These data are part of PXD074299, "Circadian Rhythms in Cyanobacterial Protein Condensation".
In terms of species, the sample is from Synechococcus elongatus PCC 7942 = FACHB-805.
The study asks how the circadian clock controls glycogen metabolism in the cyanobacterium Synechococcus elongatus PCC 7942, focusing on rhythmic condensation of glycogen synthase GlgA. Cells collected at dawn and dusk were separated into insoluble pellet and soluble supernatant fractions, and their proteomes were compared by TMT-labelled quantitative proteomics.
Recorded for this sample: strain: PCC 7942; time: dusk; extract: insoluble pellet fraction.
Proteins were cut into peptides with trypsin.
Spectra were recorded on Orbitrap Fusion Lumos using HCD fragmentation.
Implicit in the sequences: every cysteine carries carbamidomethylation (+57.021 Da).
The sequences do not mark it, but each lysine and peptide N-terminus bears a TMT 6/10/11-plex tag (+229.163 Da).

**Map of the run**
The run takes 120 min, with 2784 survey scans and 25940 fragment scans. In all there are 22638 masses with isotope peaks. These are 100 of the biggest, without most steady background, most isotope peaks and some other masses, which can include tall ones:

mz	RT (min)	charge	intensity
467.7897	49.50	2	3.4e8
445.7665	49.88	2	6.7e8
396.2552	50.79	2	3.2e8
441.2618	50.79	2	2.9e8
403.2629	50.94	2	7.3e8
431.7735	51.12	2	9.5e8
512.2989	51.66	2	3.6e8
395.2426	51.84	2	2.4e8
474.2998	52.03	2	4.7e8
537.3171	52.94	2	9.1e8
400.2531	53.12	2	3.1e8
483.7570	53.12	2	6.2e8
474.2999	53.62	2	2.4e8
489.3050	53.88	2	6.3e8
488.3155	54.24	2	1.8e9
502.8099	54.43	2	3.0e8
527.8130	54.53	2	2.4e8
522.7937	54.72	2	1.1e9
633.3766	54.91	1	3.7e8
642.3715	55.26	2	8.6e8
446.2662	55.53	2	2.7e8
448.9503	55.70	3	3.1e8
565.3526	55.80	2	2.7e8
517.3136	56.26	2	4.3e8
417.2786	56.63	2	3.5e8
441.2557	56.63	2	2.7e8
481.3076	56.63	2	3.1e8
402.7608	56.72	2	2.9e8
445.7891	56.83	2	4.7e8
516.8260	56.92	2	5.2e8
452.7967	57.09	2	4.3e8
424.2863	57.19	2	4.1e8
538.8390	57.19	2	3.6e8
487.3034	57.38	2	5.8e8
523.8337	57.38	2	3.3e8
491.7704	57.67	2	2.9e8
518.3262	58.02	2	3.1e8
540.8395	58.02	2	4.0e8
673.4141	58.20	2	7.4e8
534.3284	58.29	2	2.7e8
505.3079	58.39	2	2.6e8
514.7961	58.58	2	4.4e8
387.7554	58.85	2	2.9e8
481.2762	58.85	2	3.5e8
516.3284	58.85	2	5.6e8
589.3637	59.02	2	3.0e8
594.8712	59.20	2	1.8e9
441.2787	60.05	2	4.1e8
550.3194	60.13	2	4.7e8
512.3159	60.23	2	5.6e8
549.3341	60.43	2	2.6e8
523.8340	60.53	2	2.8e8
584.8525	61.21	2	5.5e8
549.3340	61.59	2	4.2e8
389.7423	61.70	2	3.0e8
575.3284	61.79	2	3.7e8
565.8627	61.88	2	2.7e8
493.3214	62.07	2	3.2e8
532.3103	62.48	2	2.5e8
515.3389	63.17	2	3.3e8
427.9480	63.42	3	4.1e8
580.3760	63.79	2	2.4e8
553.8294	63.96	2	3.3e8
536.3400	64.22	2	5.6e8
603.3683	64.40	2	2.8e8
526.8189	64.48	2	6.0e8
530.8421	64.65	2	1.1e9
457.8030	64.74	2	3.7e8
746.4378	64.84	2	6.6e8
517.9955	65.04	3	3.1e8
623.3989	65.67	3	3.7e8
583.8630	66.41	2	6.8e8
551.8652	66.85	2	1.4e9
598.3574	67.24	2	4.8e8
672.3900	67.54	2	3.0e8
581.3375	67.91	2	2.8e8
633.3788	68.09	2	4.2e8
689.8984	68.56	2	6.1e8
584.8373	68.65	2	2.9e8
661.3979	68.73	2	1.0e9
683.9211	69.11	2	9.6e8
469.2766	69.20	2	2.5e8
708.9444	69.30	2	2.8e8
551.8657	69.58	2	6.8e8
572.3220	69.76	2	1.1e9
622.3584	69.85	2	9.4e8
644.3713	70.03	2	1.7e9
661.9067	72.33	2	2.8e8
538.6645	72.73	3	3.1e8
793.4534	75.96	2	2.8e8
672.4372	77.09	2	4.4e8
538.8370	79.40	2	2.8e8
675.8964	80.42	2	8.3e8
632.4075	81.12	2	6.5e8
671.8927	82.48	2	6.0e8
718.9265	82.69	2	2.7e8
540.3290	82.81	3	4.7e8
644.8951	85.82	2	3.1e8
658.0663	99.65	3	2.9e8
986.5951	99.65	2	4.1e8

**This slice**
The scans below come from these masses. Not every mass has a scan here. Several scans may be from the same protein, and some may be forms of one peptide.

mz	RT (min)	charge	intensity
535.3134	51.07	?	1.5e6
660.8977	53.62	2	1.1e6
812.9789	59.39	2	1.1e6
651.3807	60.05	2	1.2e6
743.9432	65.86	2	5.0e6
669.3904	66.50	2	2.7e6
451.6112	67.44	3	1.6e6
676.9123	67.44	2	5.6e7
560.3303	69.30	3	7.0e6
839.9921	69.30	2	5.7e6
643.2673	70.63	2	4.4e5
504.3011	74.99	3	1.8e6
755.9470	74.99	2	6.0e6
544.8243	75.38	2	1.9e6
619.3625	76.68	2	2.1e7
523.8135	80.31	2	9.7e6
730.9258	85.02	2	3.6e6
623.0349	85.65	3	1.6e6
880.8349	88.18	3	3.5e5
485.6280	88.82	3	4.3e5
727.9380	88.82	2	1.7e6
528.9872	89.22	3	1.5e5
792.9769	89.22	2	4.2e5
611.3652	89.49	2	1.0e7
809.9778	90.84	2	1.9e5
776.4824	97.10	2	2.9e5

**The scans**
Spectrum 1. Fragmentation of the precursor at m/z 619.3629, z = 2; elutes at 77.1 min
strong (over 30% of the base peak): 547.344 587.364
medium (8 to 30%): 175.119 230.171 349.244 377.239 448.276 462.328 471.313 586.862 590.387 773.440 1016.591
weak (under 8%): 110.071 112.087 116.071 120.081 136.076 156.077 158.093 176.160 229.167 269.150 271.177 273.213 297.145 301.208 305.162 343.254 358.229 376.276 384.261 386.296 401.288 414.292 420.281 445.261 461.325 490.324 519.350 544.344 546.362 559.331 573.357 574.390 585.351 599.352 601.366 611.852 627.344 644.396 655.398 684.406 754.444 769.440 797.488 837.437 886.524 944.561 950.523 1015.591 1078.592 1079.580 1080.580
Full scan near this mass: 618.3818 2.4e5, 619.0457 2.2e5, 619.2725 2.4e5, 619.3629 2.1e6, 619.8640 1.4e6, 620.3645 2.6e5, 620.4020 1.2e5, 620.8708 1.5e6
Fragment assignments: 175.12 y1 | 401.29 y3 | 601.37 y5 | 377.24 b1 | 490.32 b2 | 837.44 b5 | 950.52 b6 | 158.09 y1-17 | 271.18 y2-17 | 384.26 y3-17 | 684.41 y6-64 | 797.49 y7-64 | 573.36 b3-64 | 644.40 b4-64 | 773.44 b5-64 | 886.52 b6-64 | 349.24 a1 | 462.33 a2 | 587.36 precursor-64(2+) | 112.09 imm R-17 | 120.08 imm F | 230.17 whole tag
Match: FIM[Oxidation]AELIR
Confidence in the match: 0.99
Protein: GTPase Era (era, Q31RX7)

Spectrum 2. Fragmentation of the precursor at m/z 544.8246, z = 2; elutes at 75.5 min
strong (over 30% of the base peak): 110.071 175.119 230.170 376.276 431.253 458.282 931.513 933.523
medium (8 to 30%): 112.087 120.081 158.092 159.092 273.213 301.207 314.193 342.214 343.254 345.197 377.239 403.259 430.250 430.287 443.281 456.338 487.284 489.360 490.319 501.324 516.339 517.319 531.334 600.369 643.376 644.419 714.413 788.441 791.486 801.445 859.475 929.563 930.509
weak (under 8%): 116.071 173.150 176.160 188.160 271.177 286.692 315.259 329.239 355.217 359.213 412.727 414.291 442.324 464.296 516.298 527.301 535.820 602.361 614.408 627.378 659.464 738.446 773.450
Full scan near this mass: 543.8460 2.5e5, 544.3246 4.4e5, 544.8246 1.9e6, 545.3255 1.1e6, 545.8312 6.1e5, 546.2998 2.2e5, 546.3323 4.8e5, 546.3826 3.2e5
Fragment assignments: 175.12 y1 | 602.36 y5 | 788.44 y6 | 301.21 b1 | 487.28 b2 | 600.37 b3 | 714.41 b4 | 801.45 b5 | 158.09 y1-17 | 271.18 y2-17 | 273.21 a1 | 773.45 a5 | 535.82 precursor-18(2+) | 112.09 imm R-17 | 159.09 imm W | 230.17 whole tag
Match: AWLNSLR
Confidence in the match: 0.99
Protein: Cobyric acid synthase (cobQ, Q31RS6)

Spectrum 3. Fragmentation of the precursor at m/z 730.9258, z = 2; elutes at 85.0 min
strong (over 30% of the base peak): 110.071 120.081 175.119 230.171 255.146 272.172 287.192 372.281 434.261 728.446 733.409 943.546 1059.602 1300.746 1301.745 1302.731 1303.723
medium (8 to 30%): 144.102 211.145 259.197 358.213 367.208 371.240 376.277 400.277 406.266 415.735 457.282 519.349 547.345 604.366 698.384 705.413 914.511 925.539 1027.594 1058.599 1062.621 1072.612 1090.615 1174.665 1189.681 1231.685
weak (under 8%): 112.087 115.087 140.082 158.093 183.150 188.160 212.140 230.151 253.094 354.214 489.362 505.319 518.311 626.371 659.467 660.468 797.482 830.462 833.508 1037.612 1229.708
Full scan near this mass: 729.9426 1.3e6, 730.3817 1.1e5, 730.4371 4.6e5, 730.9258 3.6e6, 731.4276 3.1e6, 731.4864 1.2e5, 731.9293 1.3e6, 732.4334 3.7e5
Fragment assignments: 175.12 y1 | 272.17 y2 | 371.24 y3 | 518.31 y4 | 728.45 y6 | 914.51 y8 | 1027.59 y9 | 1174.67 y10 | 287.19 b1 | 434.26 b2 | 547.35 b3 | 604.37 b4 | 733.41 b5 | 830.46 b6 | 943.55 b7 | 1090.62 b8 | 1189.68 b9 | 158.09 y1-17 | 255.15 y2-17 | 354.21 y3-17 | 925.54 b7-18 | 1072.61 b8-18 | 259.20 a1 | 406.27 a2 | 519.35 a3 | 705.41 a5 | 1062.62 a8 | 183.15 int(PL-28) | 211.15 int(PL) | 358.21 int(PLF) | 457.28 int(PLFV) | 112.09 imm R-17 | 120.08 imm F | 230.17 whole tag
Match: GFIGEPLFVPR
Confidence in the match: 0.99
Protein: Beta-carotene 15,15'-dioxygenase (Synpcc7942_0196, Q31RU1)

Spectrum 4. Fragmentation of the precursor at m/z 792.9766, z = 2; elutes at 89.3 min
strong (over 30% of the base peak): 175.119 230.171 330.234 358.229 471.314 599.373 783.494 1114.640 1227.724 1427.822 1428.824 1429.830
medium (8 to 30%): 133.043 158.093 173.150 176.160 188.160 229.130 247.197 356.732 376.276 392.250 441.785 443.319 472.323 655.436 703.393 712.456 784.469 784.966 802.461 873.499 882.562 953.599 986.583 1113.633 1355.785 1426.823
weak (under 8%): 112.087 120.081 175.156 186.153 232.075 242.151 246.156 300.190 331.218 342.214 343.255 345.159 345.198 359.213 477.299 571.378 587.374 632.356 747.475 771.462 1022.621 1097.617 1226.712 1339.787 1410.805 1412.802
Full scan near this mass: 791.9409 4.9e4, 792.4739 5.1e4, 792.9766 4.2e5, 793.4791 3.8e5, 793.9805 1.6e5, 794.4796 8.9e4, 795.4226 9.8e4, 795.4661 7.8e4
Fragment assignments: 175.12 y1 | 246.16 y2 | 472.32 y4 | 632.36 y5 | 703.39 y6 | 802.46 y7 | 873.50 y8 | 986.58 y9 | 1114.64 y10 | 1227.72 y11 | 358.23 b1 | 471.31 b2 | 599.37 b3 | 712.46 b4 | 783.49 b5 | 882.56 b6 | 953.60 b7 | 1113.63 b8 | 1226.71 b9 | 1339.79 b10 | 158.09 y1-17 | 229.13 y2-17 | 342.21 y3-17 | 1097.62 y10-17 | 330.23 a1 | 443.32 a2 | 571.38 a3 | 784.47 precursor-17(2+) | 232.08 int(AC) | 242.15 int(IQ) | 345.16 int(ACL) | 112.09 imm R-17 | 133.04 imm C(cam) | 230.17 whole tag | 784.97 precursor-17(2+) iso1
Match: QIQLAVACLLAR
Confidence in the match: 0.99
Protein: MoxR protein-like (Synpcc7942_1879, Q31M10)

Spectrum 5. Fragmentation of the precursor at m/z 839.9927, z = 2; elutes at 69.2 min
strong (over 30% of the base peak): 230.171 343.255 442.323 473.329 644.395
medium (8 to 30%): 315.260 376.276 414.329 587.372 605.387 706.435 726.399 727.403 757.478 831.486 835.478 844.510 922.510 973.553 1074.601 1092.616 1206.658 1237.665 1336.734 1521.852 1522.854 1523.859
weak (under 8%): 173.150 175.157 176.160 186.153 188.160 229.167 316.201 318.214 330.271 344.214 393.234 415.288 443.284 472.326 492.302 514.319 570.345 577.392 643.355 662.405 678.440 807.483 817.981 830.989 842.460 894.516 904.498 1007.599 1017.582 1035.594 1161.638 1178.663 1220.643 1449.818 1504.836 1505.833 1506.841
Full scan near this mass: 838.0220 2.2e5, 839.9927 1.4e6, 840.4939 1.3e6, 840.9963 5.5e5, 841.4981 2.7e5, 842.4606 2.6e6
Fragment assignments: 376.28 y1 | 473.33 y2 | 587.37 y3 | 644.40 y4 | 757.48 y5 | 844.51 y6 | 973.55 y7 | 1074.60 y8 | 1237.67 y9 | 1336.73 y10 | 343.26 b1 | 442.32 b2 | 605.39 b3 | 706.44 b4 | 835.48 b5 | 922.51 b6 | 1035.59 b7 | 1092.62 b8 | 1206.66 b9 | 570.35 y3-17 | 1220.64 y9-17 | 904.50 b6-18 | 1017.58 b7-18 | 315.26 a1 | 414.33 a2 | 577.39 a3 | 678.44 a4 | 807.48 a5 | 894.52 a6 | 1007.60 a7 | 1178.66 a9 | 830.99 precursor-18(2+) | 831.49 precursor-17(2+) | 230.17 whole tag
Match: LVYTESIGNPK
Confidence in the match: 0.99
Protein: O-acetylhomoserine/O-acetylserine sulfhydrylase (Synpcc7942_0370, Q31RB7)

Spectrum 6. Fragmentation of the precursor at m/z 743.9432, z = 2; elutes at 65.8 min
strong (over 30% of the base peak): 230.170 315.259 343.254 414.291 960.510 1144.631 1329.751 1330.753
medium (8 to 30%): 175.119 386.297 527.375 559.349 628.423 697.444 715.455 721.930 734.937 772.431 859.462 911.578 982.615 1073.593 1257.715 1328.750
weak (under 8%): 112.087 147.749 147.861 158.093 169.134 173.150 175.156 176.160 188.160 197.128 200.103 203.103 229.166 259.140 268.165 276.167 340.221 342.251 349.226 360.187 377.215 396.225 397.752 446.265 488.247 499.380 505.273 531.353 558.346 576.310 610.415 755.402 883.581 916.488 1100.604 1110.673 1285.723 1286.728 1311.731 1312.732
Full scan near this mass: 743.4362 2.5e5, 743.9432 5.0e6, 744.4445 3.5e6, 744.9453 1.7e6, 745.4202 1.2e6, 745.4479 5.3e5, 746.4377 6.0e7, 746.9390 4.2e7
Fragment assignments: 175.12 y1 | 276.17 y2 | 377.22 y3 | 505.27 y4 | 576.31 y5 | 772.43 y7 | 859.46 y8 | 960.51 y9 | 1073.59 y10 | 1144.63 y11 | 343.25 b1 | 414.29 b2 | 527.38 b3 | 628.42 b4 | 715.46 b5 | 911.58 b7 | 982.62 b8 | 1110.67 b9 | 158.09 y1-17 | 259.14 y2-17 | 360.19 y3-17 | 488.25 y4-17 | 755.40 y7-17 | 610.42 b4-18 | 697.44 b5-18 | 315.26 a1 | 386.30 a2 | 499.38 a3 | 883.58 a7 | 734.94 precursor-18(2+) | 169.13 int(PV-28) | 197.13 int(PV) | 200.10 int(AQ) | 203.10 int(TT) | 268.17 int(PVA) | 396.23 int(PVAQ) | 112.09 imm R-17 | 230.17 whole tag
Match: IAITSPVAQTTR
Confidence in the match: 0.99
Protein: GTPase Era (era, Q31RX7)

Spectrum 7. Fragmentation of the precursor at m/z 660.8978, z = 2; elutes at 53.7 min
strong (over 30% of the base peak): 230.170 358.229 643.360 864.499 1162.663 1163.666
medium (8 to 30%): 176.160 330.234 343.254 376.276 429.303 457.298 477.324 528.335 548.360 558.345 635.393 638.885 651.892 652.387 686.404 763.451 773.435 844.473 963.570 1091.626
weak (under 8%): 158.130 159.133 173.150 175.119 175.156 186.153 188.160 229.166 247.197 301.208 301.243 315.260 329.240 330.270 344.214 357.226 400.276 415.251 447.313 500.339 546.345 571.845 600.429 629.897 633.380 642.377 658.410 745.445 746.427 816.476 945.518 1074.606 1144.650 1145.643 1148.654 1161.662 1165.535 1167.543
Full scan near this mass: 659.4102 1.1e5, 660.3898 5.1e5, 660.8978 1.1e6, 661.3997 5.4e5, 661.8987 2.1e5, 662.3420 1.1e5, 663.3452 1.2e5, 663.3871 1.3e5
Fragment assignments: 376.28 y1 | 477.32 y2 | 548.36 y3 | 635.39 y4 | 763.45 y5 | 864.50 y6 | 963.57 y7 | 358.23 b1 | 457.30 b2 | 558.35 b3 | 686.40 b4 | 773.44 b5 | 844.47 b6 | 945.52 b7 | 745.45 y5-18 | 746.43 y5-17 | 330.23 a1 | 429.30 a2 | 658.41 a4 | 816.48 a6 | 651.89 precursor-18(2+) | 652.39 precursor-17(2+) | 230.17 whole tag
Match: QVTQSATK
Confidence in the match: 0.99
Protein: Iron(III) ABC transporter permease protein (Synpcc7942_1407, Q31ND2)

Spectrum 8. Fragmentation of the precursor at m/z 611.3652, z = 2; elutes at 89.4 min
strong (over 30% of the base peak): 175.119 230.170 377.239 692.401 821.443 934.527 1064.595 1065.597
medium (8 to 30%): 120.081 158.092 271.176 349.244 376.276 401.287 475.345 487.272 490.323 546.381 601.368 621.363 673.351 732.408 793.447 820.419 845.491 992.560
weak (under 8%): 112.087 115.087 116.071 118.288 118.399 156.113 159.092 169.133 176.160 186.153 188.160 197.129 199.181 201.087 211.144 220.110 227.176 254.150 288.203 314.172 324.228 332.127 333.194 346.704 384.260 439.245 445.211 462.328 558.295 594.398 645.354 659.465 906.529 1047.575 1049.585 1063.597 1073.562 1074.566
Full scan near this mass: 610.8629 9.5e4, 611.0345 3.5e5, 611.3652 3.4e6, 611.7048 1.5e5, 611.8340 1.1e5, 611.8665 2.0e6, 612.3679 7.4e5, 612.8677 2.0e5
Compared with scan 1, this peptide measures about 16.00 Da lighter. The peaks in common include that scan's b1, b2, y1, y3 and y5. Shifted by that mass: scan 1's b5 to 821.44, b6 to 934.53.
Fragment assignments: 175.12 y1 | 288.20 y2 | 401.29 y3 | 601.37 y5 | 732.41 y6 | 845.49 y7 | 377.24 b1 | 490.32 b2 | 621.36 b3 | 692.40 b4 | 821.44 b5 | 934.53 b6 | 158.09 y1-17 | 271.18 y2-17 | 384.26 y3-17 | 349.24 a1 | 462.33 a2 | 793.45 a5 | 906.53 a6 | 199.18 int(LI-28) | 201.09 int(AE) | 227.18 int(LI) | 314.17 int(AEL) | 332.13 int(MAE) | 445.21 int(IMAE) | 112.09 imm R-17 | 120.08 imm F | 230.17 whole tag
Match: FIMAELIR
Confidence in the match: 0.99
Protein: GTPase Era (era, Q31RX7)

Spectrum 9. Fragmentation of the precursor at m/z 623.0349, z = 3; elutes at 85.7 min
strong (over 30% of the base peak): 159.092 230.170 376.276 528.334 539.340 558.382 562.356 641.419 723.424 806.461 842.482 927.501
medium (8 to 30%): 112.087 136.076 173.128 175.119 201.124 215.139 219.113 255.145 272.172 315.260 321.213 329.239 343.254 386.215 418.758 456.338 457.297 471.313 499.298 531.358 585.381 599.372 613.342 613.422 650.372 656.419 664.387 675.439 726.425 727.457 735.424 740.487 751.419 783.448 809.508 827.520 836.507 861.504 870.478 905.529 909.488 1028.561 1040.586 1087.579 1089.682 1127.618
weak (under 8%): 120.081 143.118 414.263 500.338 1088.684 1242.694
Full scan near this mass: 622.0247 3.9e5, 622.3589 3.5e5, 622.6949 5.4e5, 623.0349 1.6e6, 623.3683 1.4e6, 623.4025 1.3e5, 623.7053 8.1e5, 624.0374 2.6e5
Fragment assignments: 175.12 y1 | 272.17 y2 | 386.22 y3 | 499.30 y4 | 613.34 y5 | 726.43 y6 | 783.45 y7 | 870.48 y8 | 927.50 y9 | 1040.59 y10 | 1127.62 y11 | 329.24 b1 | 457.30 b2 | 528.33 b3 | 641.42 b4 | 740.49 b5 | 827.52 b6 | 255.15 y2-17 | 909.49 y9-18 | 809.51 b6-18 | 500.34 a3 | 613.42 a4 | 112.09 imm R-17 | 230.17 whole tag
Match: VQALVSLGSGLNLNPR
Confidence in the match: 0.99
Protein: SLH domain-containing protein (sek0027, Q8GMR4)

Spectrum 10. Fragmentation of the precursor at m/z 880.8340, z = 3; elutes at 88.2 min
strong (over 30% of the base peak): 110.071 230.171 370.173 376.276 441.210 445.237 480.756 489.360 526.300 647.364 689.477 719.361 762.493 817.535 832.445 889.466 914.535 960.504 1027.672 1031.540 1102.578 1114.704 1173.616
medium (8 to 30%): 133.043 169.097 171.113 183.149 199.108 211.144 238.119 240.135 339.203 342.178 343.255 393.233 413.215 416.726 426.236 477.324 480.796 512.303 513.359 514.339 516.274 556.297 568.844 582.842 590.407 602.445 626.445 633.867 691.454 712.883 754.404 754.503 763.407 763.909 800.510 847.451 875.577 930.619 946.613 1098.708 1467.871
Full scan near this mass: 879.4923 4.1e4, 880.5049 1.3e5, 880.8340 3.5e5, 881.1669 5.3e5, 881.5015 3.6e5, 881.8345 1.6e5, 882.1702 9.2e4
Fragment assignments: 376.28 y1 | 489.36 y2 | 602.45 y3 | 689.48 y4 | 817.54 y5 | 930.62 y6 | 1027.67 y7 | 514.34 y7(2+) | 1098.71 y8 | 1467.87 y12 | 393.23 b1 | 556.30 b2 | 719.36 b3 | 832.45 b4 | 889.47 b5 | 960.50 b6 | 1031.54 b7 | 1102.58 b8 | 1173.62 b9 | 800.51 y5-17 | 169.10 int(AP) | 171.11 int(IG) | 183.15 int(PL-28) | 199.11 int(PT) | 211.14 int(PL) | 240.14 int(AAP) | 339.20 int(PLQ) | 370.17 int(PTGN) | 426.24 int(PLQS) | 441.21 int(PTGNA) | 230.17 whole tag
Match: YYYIGAAAAPTGNAPLQSLLK
Confidence in the match: 0.99
Protein: Beta-carotene 15,15'-dioxygenase (Synpcc7942_0196, Q31RU1)

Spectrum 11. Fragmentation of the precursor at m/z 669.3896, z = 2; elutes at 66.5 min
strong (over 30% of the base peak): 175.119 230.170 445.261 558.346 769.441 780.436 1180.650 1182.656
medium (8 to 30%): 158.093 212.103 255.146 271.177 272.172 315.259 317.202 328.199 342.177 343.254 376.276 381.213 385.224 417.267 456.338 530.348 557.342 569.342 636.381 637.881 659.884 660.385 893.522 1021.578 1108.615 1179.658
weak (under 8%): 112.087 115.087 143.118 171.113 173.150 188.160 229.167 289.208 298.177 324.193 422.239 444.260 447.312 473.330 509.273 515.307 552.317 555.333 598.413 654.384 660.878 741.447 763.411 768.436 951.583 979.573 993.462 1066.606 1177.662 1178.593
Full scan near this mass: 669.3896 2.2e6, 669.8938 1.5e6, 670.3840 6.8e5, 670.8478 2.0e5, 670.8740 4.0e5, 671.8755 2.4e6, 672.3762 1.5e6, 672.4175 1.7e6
Fragment assignments: 175.12 y1 | 272.17 y2 | 569.34 y5 | 780.44 y7 | 893.52 y8 | 1021.58 y9 | 317.20 b1 | 445.26 b2 | 558.35 b3 | 769.44 b5 | 979.57 b7 | 1066.61 b8 | 158.09 y1-17 | 255.15 y2-17 | 342.18 y3-17 | 552.32 y5-17 | 763.41 y7-17 | 289.21 a1 | 417.27 a2 | 530.35 a3 | 741.45 a5 | 951.58 a7 | 660.39 precursor-18(2+) | 660.88 precursor-17(2+) | 212.10 int(PN) | 298.18 int(PLS) | 422.24 int(IPNP) | 509.27 int(PNPLS) | 112.09 imm R-17 | 230.17 whole tag
Match: SQIPNPLSPR
Confidence in the match: 0.99
Protein: MoxR protein-like (Synpcc7942_1879, Q31M10)

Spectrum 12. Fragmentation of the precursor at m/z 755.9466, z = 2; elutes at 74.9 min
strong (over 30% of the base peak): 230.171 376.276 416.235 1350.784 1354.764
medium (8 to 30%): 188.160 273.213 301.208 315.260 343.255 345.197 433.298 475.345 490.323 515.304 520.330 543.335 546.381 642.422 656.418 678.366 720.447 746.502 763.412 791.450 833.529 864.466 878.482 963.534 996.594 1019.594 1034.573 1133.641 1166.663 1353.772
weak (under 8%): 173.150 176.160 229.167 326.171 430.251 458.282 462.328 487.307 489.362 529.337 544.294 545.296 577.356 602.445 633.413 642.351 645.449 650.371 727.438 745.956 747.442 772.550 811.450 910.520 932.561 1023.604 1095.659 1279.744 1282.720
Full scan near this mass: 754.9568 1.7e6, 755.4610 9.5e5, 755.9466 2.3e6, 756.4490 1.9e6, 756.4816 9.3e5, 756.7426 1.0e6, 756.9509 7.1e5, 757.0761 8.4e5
Fragment assignments: 376.28 y1 | 433.30 y2 | 520.33 y3 | 633.41 y4 | 720.45 y5 | 833.53 y6 | 996.59 y7 | 1095.66 y8 | 301.21 b1 | 416.24 b2 | 515.30 b3 | 678.37 b4 | 791.45 b5 | 878.48 b6 | 273.21 a1 | 487.31 a3 | 650.37 a4 | 747.44 precursor-17(2+) | 230.17 whole tag
Match: ADVYLSLSGK
Confidence in the match: 0.99
Protein: inositol-phosphate phosphatase (Synpcc7942_0173, Q31RW4)
Probable second peptide in the scan: LFSGETVAVK, 2+, precursor 754.96. Ions: 475.35 y2 | 490.32 b2 | 546.38 y3 | 577.36 b3 | 645.45 y4 | 746.50 y5 | 763.41 b5 | 864.47 b6 | 932.56 y7 | 963.53 b7 | 1019.59 y8 | 1034.57 b8 | 1133.64 b9 | 1166.66 y9

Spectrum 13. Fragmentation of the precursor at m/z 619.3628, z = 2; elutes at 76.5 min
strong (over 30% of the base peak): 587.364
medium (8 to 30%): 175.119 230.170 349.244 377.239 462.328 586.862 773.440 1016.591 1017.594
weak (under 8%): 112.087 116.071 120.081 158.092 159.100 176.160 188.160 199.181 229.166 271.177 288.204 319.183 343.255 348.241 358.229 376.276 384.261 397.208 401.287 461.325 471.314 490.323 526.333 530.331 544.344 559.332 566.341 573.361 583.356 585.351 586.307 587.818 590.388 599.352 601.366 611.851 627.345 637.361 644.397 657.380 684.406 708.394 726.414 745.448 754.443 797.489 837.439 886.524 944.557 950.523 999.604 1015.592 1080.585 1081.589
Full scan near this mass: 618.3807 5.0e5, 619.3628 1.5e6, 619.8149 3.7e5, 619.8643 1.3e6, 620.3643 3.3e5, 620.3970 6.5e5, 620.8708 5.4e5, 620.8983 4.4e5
Same precursor as scan 1. Recurring here: scan 1's b1, b2, b5, b6, y1, y3 and y5.
Fragment assignments: 175.12 y1 | 288.20 y2 | 401.29 y3 | 530.33 y4 | 601.37 y5 | 377.24 b1 | 490.32 b2 | 637.36 b3 | 708.39 b4 | 837.44 b5 | 950.52 b6 | 158.09 y1-17 | 271.18 y2-17 | 384.26 y3-17 | 583.36 y5-18 | 684.41 y6-64 | 797.49 y7-64 | 573.36 b3-64 | 644.40 b4-64 | 773.44 b5-64 | 886.52 b6-64 | 999.60 b7-64 | 349.24 a1 | 462.33 a2 | 587.36 precursor-64(2+) | 112.09 imm R-17 | 120.08 imm F | 230.17 whole tag
Match: FIM[Oxidation]AELIR
Confidence in the match: 0.99
Protein: GTPase Era (era, Q31RX7)

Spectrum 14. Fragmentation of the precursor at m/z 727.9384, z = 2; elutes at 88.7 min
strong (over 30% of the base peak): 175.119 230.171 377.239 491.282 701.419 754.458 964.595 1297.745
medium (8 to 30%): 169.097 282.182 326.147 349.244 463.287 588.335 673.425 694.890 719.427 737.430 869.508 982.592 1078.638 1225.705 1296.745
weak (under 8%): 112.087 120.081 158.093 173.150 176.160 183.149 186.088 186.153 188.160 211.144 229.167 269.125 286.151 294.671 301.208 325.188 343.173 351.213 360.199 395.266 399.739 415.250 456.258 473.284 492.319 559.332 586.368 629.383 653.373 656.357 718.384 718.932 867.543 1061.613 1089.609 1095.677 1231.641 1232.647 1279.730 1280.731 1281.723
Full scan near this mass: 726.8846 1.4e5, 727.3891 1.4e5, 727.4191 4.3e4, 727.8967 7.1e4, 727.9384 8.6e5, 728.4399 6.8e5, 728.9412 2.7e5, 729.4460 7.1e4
Fragment assignments: 175.12 y1 | 360.20 y3 | 473.28 y4 | 586.37 y5 | 754.46 y7 | 867.54 y8 | 964.60 y9 | 1078.64 y10 | 377.24 b1 | 491.28 b2 | 588.34 b3 | 701.42 b4 | 869.51 b6 | 982.59 b7 | 1095.68 b8 | 158.09 y1-17 | 286.15 y2-17 | 343.17 y3-17 | 456.26 y4-17 | 737.43 y7-17 | 1061.61 y10-17 | 349.24 a1 | 463.29 a2 | 673.43 a4 | 718.93 precursor-18(2+) | 719.43 precursor-17(2+) | 169.10 int(PA) | 183.15 int(PL-28) | 186.09 int(GQ) | 211.14 int(PL) | 282.18 int(LPA) | 325.19 int(NPL) | 395.27 int(LPAL) | 492.32 int(PLPAL) | 112.09 imm R-17 | 120.08 imm F | 230.17 whole tag
Match: FNPLPALLGQR
Confidence in the match: 0.99
Protein: Beta-carotene 15,15'-dioxygenase (Synpcc7942_0196, Q31RU1)

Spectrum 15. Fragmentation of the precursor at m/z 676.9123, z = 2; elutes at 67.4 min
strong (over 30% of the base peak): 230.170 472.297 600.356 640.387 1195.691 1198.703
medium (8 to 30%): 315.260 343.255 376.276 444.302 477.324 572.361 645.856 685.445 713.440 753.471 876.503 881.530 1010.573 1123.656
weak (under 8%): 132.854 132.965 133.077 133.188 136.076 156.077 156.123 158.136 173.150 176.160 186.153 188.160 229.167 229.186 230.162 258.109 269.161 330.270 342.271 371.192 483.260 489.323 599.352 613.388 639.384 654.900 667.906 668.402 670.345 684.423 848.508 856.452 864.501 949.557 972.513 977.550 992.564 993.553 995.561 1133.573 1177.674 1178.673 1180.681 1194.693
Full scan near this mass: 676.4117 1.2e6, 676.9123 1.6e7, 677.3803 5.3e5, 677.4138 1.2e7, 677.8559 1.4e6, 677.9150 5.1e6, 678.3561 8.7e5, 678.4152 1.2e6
Fragment assignments: 376.28 y1 | 477.32 y2 | 640.39 y3 | 753.47 y4 | 881.53 y5 | 1010.57 y6 | 343.26 b1 | 472.30 b2 | 600.36 b3 | 713.44 b4 | 876.50 b5 | 977.55 b6 | 864.50 y5-17 | 992.56 y6-18 | 993.55 y6-17 | 315.26 a1 | 444.30 a2 | 572.36 a3 | 685.45 a4 | 848.51 a5 | 949.56 a6 | 667.91 precursor-18(2+) | 668.40 precursor-17(2+) | 258.11 int(EQ) | 371.19 int(EQI) | 136.08 imm Y | 230.17 whole tag
Match: IEQIYTK
Confidence in the match: 0.99
Protein: thioredoxin-dependent peroxiredoxin (Synpcc7942_1806, Q31M83)

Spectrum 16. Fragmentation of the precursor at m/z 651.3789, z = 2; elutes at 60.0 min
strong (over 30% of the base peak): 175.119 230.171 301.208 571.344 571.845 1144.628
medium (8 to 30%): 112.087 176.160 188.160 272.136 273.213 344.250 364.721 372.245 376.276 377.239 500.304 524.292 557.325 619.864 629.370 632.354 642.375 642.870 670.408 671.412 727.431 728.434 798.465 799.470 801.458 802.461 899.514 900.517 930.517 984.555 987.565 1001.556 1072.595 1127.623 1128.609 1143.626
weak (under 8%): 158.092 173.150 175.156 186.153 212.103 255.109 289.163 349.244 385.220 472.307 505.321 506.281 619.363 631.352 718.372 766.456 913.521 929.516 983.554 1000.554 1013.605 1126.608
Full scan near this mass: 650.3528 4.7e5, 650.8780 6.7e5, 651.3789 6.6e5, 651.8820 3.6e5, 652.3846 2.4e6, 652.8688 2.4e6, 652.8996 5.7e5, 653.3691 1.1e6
Fragment assignments: 175.12 y1 | 289.16 y2 | 631.35 y6 | 801.46 y8 | 929.52 y9 | 1000.55 y10 | 301.21 b1 | 372.25 b2 | 500.30 b3 | 557.33 b4 | 670.41 b5 | 727.43 b6 | 798.47 b7 | 899.51 b8 | 158.09 y1-17 | 272.14 y2-17 | 385.22 y3-17 | 273.21 a1 | 344.25 a2 | 472.31 a3 | 112.09 imm R-17 | 230.17 whole tag | 632.35 y6 iso1 | 671.41 b5 iso1 | 728.43 b6 iso1 | 799.47 b7 iso1 | 802.46 y8 iso1 | 900.52 b8 iso1 | 930.52 y9 iso1 | 1001.56 y10 iso1
Match: AAQGLGATLNR with an M+1 precursor
Confidence in the match: 0.99
Protein: Inositol-1-monophosphatase (Synpcc7942_2582, Q31K07)

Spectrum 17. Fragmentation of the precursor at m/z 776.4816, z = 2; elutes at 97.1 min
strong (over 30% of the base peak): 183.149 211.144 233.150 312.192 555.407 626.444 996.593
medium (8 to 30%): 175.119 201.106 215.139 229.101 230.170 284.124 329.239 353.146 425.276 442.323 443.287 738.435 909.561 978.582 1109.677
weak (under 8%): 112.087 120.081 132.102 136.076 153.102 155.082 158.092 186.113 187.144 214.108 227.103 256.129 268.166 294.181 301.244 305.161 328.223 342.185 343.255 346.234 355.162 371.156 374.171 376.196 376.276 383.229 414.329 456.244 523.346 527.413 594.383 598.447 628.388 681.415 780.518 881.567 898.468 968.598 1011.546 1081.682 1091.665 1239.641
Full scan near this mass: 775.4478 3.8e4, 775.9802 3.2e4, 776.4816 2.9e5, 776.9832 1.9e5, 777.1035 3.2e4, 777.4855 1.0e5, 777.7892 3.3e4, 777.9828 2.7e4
Fragment assignments: 132.10 y1 | 233.15 y2 | 346.23 y3 | 443.29 y4 | 329.24 b1 | 442.32 b2 | 555.41 b3 | 626.44 b4 | 780.52 b6 | 909.56 b7 | 996.59 b8 | 1109.68 b9 | 215.14 y2-18 | 328.22 y3-18 | 425.28 y4-18 | 978.58 b8-18 | 1091.67 b9-18 | 301.24 a1 | 414.33 a2 | 527.41 a3 | 598.45 a4 | 881.57 a7 | 968.60 a8 | 1081.68 a9 | 155.08 int(PG) | 183.15 int(IP-28) | 211.14 int(IP) | 284.12 int(PGE) | 294.18 int(PLT-18) | 312.19 int(PLT) | 355.16 int(APGE) | 371.16 int(PGES) | 230.17 whole tag
Match: VLLAPGESIPLTL
Confidence in the match: 0.99
Protein: SLH domain-containing protein (sek0027, Q8GMR4)

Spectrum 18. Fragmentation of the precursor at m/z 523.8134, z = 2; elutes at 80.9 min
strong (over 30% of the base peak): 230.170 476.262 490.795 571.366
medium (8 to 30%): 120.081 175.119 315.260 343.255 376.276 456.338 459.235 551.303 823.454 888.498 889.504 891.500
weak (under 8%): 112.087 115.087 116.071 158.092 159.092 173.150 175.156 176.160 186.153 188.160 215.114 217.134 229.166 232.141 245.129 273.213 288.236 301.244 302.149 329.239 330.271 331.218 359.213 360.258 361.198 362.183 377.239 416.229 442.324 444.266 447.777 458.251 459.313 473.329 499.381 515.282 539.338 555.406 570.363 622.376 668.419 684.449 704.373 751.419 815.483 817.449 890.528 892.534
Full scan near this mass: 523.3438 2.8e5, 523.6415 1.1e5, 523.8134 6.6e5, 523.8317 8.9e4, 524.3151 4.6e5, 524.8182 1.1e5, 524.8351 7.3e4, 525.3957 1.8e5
Fragment assignments: 175.12 y1 | 232.14 y2 | 476.26 y4 | 704.37 y6 | 343.26 b1 | 456.34 b2 | 571.37 b3 | 668.42 b4 | 815.48 b5 | 158.09 y1-17 | 215.11 y2-17 | 361.20 y3-18 | 362.18 y3-17 | 458.25 y4-18 | 459.24 y4-17 | 315.26 a1 | 217.13 int(PF-28) | 245.13 int(PF) | 302.15 int(PFG) | 112.09 imm R-17 | 120.08 imm F | 230.17 whole tag
Match: LLDPFGR
Confidence in the match: 0.99
Protein: Serine aminopeptidase S33 domain-containing protein (Synpcc7942_1647, Q31MP2)

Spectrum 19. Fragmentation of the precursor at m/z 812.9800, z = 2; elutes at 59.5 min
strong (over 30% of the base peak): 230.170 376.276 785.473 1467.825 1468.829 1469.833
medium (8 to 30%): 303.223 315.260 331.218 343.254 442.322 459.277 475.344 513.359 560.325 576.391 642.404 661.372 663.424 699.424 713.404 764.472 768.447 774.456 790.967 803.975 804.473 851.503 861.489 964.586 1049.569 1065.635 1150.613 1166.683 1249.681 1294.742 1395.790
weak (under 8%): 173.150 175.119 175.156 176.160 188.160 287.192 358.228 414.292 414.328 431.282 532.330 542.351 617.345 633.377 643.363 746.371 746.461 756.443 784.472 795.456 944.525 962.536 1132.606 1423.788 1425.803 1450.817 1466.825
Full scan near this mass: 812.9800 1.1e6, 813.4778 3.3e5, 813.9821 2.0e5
Fragment assignments: 376.28 y1 | 475.34 y2 | 576.39 y3 | 663.42 y4 | 764.47 y5 | 851.50 y6 | 964.59 y7 | 1065.64 y8 | 1166.68 y9 | 1294.74 y10 | 331.22 b1 | 459.28 b2 | 560.33 b3 | 661.37 b4 | 774.46 b5 | 861.49 b6 | 962.54 b7 | 1049.57 b8 | 1150.61 b9 | 1249.68 b10 | 746.46 y5-18 | 643.36 b4-18 | 756.44 b5-18 | 944.53 b7-18 | 1132.61 b9-18 | 303.22 a1 | 431.28 a2 | 532.33 a3 | 633.38 a4 | 803.98 precursor-18(2+) | 804.47 precursor-17(2+) | 230.17 whole tag
Match: TQTTLSTSTVK
Confidence in the match: 0.99
Protein: Threonine synthase (Synpcc7942_1782, Q31MA7)

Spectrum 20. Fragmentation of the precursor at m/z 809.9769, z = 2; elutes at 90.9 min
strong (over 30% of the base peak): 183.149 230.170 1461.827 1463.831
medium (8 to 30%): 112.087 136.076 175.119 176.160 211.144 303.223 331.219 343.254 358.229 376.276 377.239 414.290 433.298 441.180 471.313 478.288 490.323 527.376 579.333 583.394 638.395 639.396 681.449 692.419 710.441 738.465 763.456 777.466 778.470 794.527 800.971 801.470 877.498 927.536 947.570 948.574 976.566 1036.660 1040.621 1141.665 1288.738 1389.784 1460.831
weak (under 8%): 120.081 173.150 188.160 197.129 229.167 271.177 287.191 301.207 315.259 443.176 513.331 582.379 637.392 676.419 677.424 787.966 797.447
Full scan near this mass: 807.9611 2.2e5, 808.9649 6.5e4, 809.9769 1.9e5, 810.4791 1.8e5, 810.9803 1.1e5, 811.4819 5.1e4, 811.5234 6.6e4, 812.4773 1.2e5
Fragment assignments: 175.12 y1 | 927.54 y9 | 1040.62 y10 | 1141.67 y11 | 331.22 b1 | 478.29 b2 | 579.33 b3 | 692.42 b4 | 763.46 b5 | 877.50 b6 | 976.57 b7 | 1288.74 b10 | 303.22 a1 | 948.57 a7 | 800.97 precursor-18(2+) | 801.47 precursor-17(2+) | 112.09 imm R-17 | 120.08 imm F | 230.17 whole tag
Match: TFTIANVIAQVGR
Confidence in the match: 0.99
Protein: UvrABC system protein B (uvrB, Q31QS4)

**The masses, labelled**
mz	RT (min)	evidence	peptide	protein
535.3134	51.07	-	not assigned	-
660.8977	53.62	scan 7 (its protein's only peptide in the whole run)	QVTQSATK	Iron(III) ABC transporter permease protein (Q31ND2) (rests on one peptide)
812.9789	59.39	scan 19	TQTTLSTSTVK	Threonine synthase (Q31MA7)
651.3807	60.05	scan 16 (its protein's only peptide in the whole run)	AAQGLGATLNR with an M+1 precursor	Inositol-1-monophosphatase (Q31K07) (rests on one peptide)
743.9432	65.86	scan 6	IAITSPVAQTTR	era
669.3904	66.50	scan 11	SQIPNPLSPR	MoxR protein-like (Q31M10)
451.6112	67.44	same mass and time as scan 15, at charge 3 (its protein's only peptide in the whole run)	IEQIYTK	thioredoxin-dependent peroxiredoxin (Q31M83) (rests on one peptide)
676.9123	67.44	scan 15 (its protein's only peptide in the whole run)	IEQIYTK	thioredoxin-dependent peroxiredoxin (Q31M83) (rests on one peptide)
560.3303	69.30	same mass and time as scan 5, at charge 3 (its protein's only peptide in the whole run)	LVYTESIGNPK	O-acetylhomoserine/O-acetylserine sulfhydrylase (Q31RB7) (rests on one peptide)
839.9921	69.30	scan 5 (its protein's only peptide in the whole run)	LVYTESIGNPK	O-acetylhomoserine/O-acetylserine sulfhydrylase (Q31RB7) (rests on one peptide)
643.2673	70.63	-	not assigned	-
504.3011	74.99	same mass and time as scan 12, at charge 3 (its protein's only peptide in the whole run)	ADVYLSLSGK	inositol-phosphate phosphatase (Q31RW4) (rests on one peptide)
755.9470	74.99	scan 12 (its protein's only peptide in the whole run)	ADVYLSLSGK	inositol-phosphate phosphatase (Q31RW4) (rests on one peptide)
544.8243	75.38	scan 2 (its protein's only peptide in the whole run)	AWLNSLR	cobQ (rests on one peptide)
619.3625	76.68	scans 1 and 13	FIM[Oxidation]AELIR	era
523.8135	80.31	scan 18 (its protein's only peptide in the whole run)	LLDPFGR	Serine aminopeptidase S33 domain-containing protein (Q31MP2) (rests on one peptide)
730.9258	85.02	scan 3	GFIGEPLFVPR	Beta-carotene 15,15'-dioxygenase (Q31RU1)
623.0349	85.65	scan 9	VQALVSLGSGLNLNPR	SLH domain-containing protein (Q8GMR4)
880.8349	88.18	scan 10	YYYIGAAAAPTGNAPLQSLLK	Beta-carotene 15,15'-dioxygenase (Q31RU1)
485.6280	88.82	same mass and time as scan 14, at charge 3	FNPLPALLGQR	Beta-carotene 15,15'-dioxygenase (Q31RU1)
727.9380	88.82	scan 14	FNPLPALLGQR	Beta-carotene 15,15'-dioxygenase (Q31RU1)
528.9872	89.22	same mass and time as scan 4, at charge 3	QIQLAVACLLAR	MoxR protein-like (Q31M10)
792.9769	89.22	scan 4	QIQLAVACLLAR	MoxR protein-like (Q31M10)
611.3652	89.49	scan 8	FIMAELIR	era
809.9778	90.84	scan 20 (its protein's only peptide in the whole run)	TFTIANVIAQVGR	uvrB (rests on one peptide)
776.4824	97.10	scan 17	VLLAPGESIPLTL	SLH domain-containing protein (Q8GMR4)

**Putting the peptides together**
- Scans 1, 6, 8 and 13: 2 peptides of GTPase Era (era, Q31RX7). These scans cover residues 42-53 and 202-209 of its 311 residues.
- Scans 3, 10 and 14: 3 peptides of Beta-carotene 15,15'-dioxygenase (Synpcc7942_0196, Q31RU1). These scans cover residues 253-263, 384-404 and 421-431 of its 493 residues.
- Scans 4 and 11: 2 peptides of MoxR protein-like (Synpcc7942_1879, Q31M10). These scans cover residues 30-41 and 241-250 of its 312 residues.
- Scans 9 and 17: 2 peptides of SLH domain-containing protein (sek0027, Q8GMR4). These scans cover residues 136-151 and 258-270 of its 413 residues.